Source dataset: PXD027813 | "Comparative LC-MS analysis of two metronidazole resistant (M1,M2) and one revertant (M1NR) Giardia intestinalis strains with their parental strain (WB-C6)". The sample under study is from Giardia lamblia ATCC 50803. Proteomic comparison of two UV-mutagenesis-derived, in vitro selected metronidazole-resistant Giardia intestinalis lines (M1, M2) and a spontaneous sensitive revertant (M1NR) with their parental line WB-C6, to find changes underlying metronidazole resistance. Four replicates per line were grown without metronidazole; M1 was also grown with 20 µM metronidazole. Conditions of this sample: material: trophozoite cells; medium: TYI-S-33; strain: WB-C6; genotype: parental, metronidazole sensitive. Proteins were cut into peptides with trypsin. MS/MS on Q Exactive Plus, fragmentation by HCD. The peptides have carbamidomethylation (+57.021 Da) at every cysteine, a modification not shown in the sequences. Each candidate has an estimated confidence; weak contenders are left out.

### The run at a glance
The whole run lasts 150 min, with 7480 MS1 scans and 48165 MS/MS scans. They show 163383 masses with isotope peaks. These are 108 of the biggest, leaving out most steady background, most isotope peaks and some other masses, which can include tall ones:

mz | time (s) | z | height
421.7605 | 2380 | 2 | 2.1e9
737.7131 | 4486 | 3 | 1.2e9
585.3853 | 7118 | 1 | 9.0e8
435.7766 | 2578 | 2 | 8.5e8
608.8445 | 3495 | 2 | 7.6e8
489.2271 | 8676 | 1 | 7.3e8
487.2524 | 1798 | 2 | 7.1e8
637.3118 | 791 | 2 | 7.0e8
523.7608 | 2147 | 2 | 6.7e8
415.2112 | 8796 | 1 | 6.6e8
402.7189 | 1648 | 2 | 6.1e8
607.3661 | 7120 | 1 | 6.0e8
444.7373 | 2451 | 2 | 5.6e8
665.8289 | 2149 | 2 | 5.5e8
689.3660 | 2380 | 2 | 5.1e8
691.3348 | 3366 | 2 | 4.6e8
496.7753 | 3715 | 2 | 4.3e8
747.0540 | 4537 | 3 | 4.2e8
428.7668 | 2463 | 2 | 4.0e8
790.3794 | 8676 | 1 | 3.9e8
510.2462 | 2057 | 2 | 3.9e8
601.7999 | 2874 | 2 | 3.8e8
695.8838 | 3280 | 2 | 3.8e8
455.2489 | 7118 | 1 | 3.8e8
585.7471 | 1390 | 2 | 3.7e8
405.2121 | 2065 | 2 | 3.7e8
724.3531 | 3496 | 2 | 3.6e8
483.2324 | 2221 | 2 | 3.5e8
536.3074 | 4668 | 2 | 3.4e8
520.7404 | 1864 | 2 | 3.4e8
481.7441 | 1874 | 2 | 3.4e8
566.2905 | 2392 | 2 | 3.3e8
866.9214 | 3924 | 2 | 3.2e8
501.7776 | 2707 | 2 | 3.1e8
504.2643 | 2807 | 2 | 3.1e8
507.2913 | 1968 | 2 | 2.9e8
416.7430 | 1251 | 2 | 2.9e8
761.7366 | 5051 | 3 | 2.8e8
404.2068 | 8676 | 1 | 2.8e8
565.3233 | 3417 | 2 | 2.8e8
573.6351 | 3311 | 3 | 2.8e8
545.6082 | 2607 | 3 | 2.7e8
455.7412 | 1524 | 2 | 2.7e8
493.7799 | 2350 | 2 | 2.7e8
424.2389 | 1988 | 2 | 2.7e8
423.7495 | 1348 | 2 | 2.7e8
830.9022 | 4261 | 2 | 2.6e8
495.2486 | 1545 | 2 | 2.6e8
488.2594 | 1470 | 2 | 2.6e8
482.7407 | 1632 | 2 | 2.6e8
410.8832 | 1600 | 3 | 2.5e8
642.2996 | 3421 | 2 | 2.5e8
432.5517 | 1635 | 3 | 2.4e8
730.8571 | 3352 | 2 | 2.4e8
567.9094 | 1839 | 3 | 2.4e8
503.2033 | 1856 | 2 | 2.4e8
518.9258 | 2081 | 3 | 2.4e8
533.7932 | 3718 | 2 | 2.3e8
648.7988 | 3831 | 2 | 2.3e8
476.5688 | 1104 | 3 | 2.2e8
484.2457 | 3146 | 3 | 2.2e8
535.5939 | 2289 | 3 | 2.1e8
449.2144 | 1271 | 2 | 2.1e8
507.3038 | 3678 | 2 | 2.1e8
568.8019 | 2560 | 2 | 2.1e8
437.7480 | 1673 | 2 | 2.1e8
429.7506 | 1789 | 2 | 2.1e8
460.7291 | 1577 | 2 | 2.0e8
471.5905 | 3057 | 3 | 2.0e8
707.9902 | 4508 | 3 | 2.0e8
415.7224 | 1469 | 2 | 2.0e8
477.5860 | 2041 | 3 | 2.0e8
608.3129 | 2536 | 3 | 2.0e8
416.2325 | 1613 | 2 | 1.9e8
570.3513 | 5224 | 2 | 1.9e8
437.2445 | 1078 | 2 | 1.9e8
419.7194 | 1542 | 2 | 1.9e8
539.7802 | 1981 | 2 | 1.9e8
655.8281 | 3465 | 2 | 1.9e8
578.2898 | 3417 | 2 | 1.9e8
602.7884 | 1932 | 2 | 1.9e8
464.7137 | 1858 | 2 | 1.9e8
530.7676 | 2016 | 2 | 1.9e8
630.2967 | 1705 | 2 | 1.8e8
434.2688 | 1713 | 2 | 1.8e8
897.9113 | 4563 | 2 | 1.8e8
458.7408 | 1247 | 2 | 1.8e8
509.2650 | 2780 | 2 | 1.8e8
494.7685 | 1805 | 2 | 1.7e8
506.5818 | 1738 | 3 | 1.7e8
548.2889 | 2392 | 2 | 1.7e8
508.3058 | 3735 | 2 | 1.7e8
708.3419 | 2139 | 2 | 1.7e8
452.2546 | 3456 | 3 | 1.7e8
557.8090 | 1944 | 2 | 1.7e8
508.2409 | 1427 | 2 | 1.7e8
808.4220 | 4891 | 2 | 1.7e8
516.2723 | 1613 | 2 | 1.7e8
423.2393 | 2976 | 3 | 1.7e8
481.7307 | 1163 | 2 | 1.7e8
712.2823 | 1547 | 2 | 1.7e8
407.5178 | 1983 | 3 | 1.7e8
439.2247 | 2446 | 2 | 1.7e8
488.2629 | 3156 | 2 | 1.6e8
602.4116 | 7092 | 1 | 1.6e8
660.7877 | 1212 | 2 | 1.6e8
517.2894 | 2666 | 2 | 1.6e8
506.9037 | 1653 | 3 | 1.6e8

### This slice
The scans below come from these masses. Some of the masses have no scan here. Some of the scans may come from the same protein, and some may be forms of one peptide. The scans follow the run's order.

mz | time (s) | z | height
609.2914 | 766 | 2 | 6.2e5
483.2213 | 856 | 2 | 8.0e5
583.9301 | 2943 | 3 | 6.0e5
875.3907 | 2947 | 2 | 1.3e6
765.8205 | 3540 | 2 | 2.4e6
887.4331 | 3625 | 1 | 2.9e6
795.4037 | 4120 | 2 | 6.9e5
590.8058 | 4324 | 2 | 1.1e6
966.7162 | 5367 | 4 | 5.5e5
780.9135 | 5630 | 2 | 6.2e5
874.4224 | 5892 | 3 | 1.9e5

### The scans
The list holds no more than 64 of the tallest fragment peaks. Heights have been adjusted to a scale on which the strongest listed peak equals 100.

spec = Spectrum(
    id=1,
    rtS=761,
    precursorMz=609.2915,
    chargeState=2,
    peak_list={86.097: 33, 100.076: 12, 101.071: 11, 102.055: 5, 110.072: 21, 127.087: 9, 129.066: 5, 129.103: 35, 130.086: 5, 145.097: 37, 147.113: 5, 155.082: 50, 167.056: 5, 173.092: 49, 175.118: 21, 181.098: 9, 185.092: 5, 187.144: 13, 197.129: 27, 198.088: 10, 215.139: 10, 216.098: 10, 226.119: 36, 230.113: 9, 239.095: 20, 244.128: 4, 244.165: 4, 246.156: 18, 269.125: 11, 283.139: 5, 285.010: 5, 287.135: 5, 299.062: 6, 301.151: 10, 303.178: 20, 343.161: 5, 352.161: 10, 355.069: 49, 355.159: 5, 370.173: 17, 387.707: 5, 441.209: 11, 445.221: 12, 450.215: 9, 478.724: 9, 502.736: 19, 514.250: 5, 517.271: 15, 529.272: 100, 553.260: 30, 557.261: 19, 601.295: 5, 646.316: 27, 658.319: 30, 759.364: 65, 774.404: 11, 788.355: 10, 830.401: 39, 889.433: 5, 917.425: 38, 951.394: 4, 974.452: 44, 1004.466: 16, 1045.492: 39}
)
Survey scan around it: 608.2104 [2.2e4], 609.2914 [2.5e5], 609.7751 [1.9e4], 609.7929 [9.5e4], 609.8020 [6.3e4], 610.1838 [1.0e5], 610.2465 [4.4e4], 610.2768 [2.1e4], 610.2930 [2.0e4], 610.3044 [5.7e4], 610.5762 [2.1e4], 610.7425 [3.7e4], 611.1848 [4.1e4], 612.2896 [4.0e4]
Assigned peaks: -
Best candidate: unidentified

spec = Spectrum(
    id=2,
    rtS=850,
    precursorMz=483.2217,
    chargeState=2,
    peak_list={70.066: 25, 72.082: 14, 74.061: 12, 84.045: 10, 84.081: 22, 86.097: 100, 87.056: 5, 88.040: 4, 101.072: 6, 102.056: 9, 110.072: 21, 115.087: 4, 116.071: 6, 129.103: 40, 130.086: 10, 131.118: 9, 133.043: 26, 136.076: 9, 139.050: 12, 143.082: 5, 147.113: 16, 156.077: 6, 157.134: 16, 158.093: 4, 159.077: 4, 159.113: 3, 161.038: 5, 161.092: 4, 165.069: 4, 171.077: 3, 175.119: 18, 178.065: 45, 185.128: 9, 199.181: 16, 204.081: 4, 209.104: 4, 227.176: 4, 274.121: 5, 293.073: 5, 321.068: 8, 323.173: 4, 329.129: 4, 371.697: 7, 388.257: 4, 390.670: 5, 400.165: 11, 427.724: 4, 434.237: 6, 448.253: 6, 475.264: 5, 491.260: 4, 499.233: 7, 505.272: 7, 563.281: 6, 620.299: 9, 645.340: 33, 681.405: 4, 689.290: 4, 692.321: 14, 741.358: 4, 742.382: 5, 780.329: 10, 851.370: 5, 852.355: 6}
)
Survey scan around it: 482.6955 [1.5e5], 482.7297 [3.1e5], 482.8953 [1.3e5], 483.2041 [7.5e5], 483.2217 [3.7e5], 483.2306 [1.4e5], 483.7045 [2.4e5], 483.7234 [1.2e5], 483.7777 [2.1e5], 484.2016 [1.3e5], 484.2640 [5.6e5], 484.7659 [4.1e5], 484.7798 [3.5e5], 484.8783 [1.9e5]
Assigned peaks: 175.119 (y1 +R); 448.253 (y4 +ATT); 563.281 (y5 +D); 692.321 (y6 +E); 852.355 (y7 +C); 274.121 (b2 +LC); 158.093 (y1-NH3); 74.061 (immonium T); 84.045 (immonium E-H2O); 86.097 (immonium L/I); 88.040 (immonium D); 102.056 (immonium E); 133.043 (immonium C(cam))
Best candidate: LCEDATTR
Probability: 0.99
From: Uncharacterized protein (GL50803_009492, A8B525)

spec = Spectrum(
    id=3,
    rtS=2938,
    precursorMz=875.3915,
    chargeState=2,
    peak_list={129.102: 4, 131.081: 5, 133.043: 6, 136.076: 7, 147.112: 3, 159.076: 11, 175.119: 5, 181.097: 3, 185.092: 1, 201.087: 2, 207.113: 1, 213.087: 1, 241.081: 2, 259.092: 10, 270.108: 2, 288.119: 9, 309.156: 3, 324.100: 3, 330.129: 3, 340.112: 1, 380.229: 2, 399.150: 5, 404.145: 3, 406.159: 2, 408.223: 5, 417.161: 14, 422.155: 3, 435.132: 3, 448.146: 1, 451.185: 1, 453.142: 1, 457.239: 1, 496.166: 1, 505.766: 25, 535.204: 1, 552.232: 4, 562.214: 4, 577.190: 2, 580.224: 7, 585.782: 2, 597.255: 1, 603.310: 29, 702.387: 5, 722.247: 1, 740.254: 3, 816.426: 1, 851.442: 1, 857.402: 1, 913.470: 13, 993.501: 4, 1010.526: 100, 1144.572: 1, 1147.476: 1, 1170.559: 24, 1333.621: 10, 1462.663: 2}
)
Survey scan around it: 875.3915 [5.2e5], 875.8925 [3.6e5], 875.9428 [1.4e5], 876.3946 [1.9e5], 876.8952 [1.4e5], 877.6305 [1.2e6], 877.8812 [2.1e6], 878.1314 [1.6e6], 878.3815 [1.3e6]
Assigned peaks: 175.119 (y1 +R); 603.310 (y5); 816.426 (y7 +NV); 913.470 (y8 +P); 457.239 (y8++); 1010.526 (y9 +P); 505.766 (y9++); 1170.559 (y10 +C); 585.782 (y10++); 1333.621 (y11 +Y); 1462.663 (y12 +E); 159.076 (b2 +SA); 288.119 (b3 +E); 417.161 (b4 +E); 580.224 (b5 +Y); 740.254 (b6 +C); 1147.476 (b10); 993.501 (y9-NH3); 270.108 (b3-H2O); 399.150 (b4-H2O); 562.214 (b5-H2O); 722.247 (b6-H2O); 131.081 (a2); 552.232 (a5); 201.087 (int AE); 241.081 (int EE-H2O); 259.092 (int EE); 309.156 (int PPN); 324.100 (int YC); 330.129 (int AEE); 404.145 (int EEY-H2O); 408.223 (int PPNV); 422.155 (int EEY); 435.132 (int EYC-H2O); 453.142 (int EYC); 133.043 (immonium C(cam)); 136.076 (immonium Y)
Best candidate: SAEEYCPPNVPTTER
Probability: 0.99
From: Ankyrin repeat protein 1 (GL50803_0088369, A8BPT8)

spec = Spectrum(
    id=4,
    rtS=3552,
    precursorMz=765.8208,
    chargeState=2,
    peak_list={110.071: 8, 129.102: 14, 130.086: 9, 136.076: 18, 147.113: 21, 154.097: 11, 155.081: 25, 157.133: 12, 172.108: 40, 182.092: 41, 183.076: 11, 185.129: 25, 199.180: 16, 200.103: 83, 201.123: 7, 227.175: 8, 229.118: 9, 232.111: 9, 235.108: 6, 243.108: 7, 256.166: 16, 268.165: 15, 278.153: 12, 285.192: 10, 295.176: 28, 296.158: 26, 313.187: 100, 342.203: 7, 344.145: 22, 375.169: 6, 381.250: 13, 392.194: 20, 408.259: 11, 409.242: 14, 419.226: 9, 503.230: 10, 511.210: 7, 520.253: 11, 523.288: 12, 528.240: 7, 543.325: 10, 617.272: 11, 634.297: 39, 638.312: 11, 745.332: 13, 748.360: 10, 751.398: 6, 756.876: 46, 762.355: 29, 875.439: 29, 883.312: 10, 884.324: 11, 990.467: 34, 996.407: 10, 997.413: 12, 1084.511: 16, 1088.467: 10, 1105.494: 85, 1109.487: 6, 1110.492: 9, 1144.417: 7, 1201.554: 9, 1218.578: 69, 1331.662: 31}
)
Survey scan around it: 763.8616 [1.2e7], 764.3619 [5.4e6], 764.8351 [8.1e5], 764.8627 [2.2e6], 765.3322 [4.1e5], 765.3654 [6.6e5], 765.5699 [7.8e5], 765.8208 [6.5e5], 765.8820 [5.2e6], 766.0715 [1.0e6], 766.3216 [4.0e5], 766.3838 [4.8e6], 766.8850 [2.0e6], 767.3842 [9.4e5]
Assigned peaks: -
Best candidate: no reliable match

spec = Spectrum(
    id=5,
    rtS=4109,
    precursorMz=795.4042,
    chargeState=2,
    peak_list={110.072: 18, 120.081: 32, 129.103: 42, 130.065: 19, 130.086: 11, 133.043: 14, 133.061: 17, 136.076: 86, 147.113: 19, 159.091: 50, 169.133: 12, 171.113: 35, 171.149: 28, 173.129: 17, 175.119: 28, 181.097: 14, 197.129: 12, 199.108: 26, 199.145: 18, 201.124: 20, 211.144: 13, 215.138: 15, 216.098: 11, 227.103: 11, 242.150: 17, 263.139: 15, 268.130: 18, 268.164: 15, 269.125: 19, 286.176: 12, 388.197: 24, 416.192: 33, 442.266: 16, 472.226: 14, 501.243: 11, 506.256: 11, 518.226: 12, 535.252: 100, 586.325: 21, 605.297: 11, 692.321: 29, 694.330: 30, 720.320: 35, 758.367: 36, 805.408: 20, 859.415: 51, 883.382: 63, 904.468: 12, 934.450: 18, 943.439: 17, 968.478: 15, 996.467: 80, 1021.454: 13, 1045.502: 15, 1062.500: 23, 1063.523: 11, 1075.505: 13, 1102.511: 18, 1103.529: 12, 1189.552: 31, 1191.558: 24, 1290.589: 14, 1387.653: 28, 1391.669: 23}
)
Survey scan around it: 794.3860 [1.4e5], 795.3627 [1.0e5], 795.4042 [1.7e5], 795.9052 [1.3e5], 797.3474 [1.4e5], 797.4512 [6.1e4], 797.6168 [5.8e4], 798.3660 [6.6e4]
Assigned peaks: 175.119 (y1 +R); 506.256 (y4 +TTE); 692.321 (y6 +GE); 805.408 (y7 +L); 934.450 (y8 +E); 1062.500 (y9 +Q); 1191.558 (y10 +E); 1391.669 (y12 +SL); 199.145 (b2 +VV); 286.176 (b3 +S); 268.164 (b3-H2O); 171.149 (a2)
Best candidate: VVSLEQELGETTER
Probability: 0.99
From: Uncharacterized protein (GL50803_009492, A8B525)

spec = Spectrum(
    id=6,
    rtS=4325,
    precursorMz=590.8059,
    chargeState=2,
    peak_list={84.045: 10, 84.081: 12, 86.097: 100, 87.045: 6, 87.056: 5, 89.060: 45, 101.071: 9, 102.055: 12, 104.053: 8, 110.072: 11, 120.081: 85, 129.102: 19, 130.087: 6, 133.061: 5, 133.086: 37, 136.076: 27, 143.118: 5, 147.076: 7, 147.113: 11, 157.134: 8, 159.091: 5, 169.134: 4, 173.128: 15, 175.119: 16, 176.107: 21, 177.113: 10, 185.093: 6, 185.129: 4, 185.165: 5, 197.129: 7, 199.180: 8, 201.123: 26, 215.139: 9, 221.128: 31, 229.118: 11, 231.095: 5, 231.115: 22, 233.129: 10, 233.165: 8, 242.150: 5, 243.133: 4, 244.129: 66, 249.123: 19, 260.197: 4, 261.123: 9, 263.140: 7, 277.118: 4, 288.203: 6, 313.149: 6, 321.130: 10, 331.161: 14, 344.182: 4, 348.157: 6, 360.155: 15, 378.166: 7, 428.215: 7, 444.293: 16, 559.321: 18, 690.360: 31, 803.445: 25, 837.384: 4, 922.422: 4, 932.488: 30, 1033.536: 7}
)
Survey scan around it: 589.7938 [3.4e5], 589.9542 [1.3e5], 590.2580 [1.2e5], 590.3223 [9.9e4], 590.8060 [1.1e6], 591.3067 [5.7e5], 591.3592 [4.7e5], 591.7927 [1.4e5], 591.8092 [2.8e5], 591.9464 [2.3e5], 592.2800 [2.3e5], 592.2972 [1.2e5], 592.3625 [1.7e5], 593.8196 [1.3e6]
Assigned peaks: 175.119 (y1 +R); 444.293 (y4 +AVV); 559.321 (y5 +D); 690.360 (y6 +M); 803.445 (y7 +L); 932.488 (y8 +E); 1033.536 (y9 +T); 249.123 (b2 +FT); 378.166 (b3 +E); 231.115 (b2-H2O); 360.155 (b3-H2O); 221.128 (a2); 215.139 (int EL-CO); 243.133 (int EL); 344.182 (int TEL); 84.045 (immonium E-H2O); 86.097 (immonium L/I); 102.055 (immonium E); 104.053 (immonium M); 120.081 (immonium F)
Best candidate: FTELMDAVVR
Probability: 0.99
From: Ankyrin repeat protein 1 (GL50803_0088369, A8BPT8)

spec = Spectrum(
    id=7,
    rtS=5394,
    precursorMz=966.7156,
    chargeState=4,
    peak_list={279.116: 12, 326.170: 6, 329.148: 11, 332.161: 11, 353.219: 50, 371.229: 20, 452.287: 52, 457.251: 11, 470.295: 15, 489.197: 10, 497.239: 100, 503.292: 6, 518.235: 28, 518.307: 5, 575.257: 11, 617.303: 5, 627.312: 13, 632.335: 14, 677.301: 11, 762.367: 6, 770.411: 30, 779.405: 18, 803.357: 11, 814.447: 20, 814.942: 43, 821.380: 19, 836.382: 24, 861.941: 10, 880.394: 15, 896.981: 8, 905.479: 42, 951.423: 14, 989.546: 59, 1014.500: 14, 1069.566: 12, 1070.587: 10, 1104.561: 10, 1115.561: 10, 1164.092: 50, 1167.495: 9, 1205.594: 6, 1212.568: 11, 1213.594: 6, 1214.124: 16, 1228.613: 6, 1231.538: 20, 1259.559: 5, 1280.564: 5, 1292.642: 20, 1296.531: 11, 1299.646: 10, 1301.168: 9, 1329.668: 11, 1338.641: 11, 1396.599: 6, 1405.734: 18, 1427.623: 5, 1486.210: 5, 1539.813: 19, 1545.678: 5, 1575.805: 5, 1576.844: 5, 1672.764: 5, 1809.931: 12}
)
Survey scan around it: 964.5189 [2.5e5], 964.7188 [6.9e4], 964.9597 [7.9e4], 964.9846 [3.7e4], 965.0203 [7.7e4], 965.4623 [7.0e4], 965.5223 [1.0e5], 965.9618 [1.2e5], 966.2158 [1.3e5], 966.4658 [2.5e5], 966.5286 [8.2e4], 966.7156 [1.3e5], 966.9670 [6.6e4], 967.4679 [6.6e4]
Assigned peaks: 503.292 (y4); 632.335 (y5 +E); 779.405 (y6 +F); 989.546 (y8 +PI); 1104.561 (y9 +D); 1205.594 (y10 +T); 1292.642 (y11 +S); 1405.734 (y12 +L); 1809.931 (y16); 905.479 (y16++); 1115.561 (y20++); 1164.092 (y21++ +P); 1299.646 (y24++ +GDV); 821.380 (b7); 762.367 (y6-NH3); 896.981 (y16-NH3++); 489.197 (b4-H2O); 803.357 (b7-H2O); 1427.623 (b28-H2O++); 326.170 (int DPI); 371.229 (int GILS); 518.235 (int PPHAD); 518.307 (int PHGIL)
Best candidate: EVYDSNIAANDAGDVPPHADPHGILSTDPIFESIQR selected as M+3
Probability: 0.85
From: Ankyrin repeat protein 1 (GL50803_0088369, A8BPT8)

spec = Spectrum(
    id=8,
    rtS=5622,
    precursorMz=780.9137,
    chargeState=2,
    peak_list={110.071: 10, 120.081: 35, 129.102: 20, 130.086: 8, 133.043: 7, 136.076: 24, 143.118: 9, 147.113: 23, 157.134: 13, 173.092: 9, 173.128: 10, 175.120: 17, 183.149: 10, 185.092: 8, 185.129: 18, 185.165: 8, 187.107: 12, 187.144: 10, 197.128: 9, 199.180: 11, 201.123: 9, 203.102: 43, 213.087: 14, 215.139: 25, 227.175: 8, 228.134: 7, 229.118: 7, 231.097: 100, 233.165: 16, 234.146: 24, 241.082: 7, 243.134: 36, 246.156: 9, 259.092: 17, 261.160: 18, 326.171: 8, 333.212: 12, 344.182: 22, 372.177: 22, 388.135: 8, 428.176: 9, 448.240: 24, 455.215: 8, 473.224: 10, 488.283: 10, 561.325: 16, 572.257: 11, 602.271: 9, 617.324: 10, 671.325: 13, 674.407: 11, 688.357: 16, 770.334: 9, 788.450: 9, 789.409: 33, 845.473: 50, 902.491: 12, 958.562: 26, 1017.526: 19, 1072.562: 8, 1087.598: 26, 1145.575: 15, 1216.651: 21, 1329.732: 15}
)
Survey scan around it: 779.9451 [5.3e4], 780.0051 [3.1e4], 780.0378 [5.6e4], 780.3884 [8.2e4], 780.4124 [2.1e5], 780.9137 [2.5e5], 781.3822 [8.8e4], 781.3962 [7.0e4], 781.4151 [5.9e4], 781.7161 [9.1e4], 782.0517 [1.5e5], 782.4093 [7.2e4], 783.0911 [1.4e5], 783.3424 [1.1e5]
Assigned peaks: 147.113 (y1 +K); 234.146 (y2 +S); 333.212 (y3 +V); 448.240 (y4 +D); 561.325 (y5 +I); 674.407 (y6 +L); 788.450 (y7 +N); 845.473 (y8 +G); 958.562 (y9 +L); 1087.598 (y10 +E); 1216.651 (y11 +E); 1329.732 (y12 +L); 231.097 (b2 +TE); 344.182 (b3 +L); 473.224 (b4 +E); 602.271 (b5 +E); 129.102 (y1-H2O); 130.086 (y1-NH3); 213.087 (b2-H2O); 326.171 (b3-H2O); 455.215 (b4-H2O); 203.102 (a2); 187.107 (int VS); 199.180 (int LI-CO); 201.123 (int ID-CO); 215.139 (int EL-CO); 227.175 (int LI); 228.134 (int NL); 229.118 (int ID); 241.082 (int EE-H2O); 243.134 (int EL); 259.092 (int EE); 372.177 (int ELE)
Best candidate: TELEELGNLIDVSK selected as M+1
Probability: 0.90

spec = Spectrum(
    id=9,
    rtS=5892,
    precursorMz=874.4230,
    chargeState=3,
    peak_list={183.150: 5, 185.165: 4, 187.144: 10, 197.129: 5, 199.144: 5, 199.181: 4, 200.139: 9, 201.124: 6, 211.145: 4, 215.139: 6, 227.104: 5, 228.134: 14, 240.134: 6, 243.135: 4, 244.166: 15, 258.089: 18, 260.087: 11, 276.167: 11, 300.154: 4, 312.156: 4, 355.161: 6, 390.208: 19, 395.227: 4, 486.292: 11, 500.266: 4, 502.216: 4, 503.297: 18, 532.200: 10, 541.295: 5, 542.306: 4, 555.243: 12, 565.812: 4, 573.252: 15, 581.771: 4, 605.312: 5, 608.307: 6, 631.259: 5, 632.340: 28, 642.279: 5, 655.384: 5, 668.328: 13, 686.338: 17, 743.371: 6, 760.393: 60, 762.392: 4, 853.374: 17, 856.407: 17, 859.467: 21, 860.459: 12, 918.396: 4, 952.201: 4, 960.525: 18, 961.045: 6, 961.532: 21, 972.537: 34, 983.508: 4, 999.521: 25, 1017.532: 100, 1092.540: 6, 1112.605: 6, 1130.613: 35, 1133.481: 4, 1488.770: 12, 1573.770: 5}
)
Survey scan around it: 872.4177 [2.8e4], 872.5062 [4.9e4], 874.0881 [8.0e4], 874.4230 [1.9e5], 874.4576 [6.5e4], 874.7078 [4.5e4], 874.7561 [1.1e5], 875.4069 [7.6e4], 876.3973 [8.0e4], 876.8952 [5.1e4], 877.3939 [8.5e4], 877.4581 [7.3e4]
Assigned peaks: 276.167 (y2 +TR); 390.208 (y3 +N); 503.297 (y4 +L); 632.340 (y5 +E); 760.393 (y6 +Q); 859.467 (y7 +V); 960.525 (y8 +T); 1017.532 (y9 +G); 1130.613 (y10 +L); 565.812 (y10++); 260.087 (b3 +DGS); 502.216 (b5 +IE); 573.252 (b6 +A); 686.338 (b7 +L); 743.371 (y6-NH3); 999.521 (y9-H2O); 500.266 (y9-H2O++); 1112.605 (y10-H2O); 355.161 (b4-H2O); 555.243 (b6-H2O); 668.328 (b7-H2O); 200.139 (int VQ-CO); 201.124 (int SI); 215.139 (int IE-CO); 228.134 (int VQ); 243.135 (int IE); 961.532 (y8 iso1)
Best candidate: DGSIEALSSQNDCLLGTVQELNTR selected as M+1
Probability: 0.99
From: Uncharacterized protein (GL50803_009492, A8B525)

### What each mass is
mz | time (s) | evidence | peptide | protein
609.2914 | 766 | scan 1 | unassigned | -
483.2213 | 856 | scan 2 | LCEDATTR | Uncharacterized protein (A8B525)
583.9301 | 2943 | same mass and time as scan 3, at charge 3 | SAEEYCPPNVPTTER | Ankyrin repeat protein 1 (A8BPT8)
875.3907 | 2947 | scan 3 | SAEEYCPPNVPTTER | Ankyrin repeat protein 1 (A8BPT8)
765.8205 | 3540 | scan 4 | unassigned | -
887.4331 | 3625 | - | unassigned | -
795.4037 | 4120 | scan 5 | VVSLEQELGETTER | Uncharacterized protein (A8B525)
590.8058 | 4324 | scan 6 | FTELMDAVVR | Ankyrin repeat protein 1 (A8BPT8)
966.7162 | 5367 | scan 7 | EVYDSNIAANDAGDVPPHADPHGILSTDPIFESIQR selected as M+3 | Ankyrin repeat protein 1 (A8BPT8)
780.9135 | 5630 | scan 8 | TELEELGNLIDVSK selected as M+1 | -
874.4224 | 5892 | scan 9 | DGSIEALSSQNDCLLGTVQELNTR selected as M+1 | Uncharacterized protein (A8B525)

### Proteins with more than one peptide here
- Scans 2, 5 and 9: 3 peptides of Uncharacterized protein (GL50803_009492, A8B525). These scans cover residues 395-402, 427-440 and 703-726 of its 964 residues.
- Scans 3, 6 and 7: 3 peptides of Ankyrin repeat protein 1 (GL50803_0088369, A8BPT8). These scans cover residues 560-595, 597-611 and 694-703 of its 843 residues.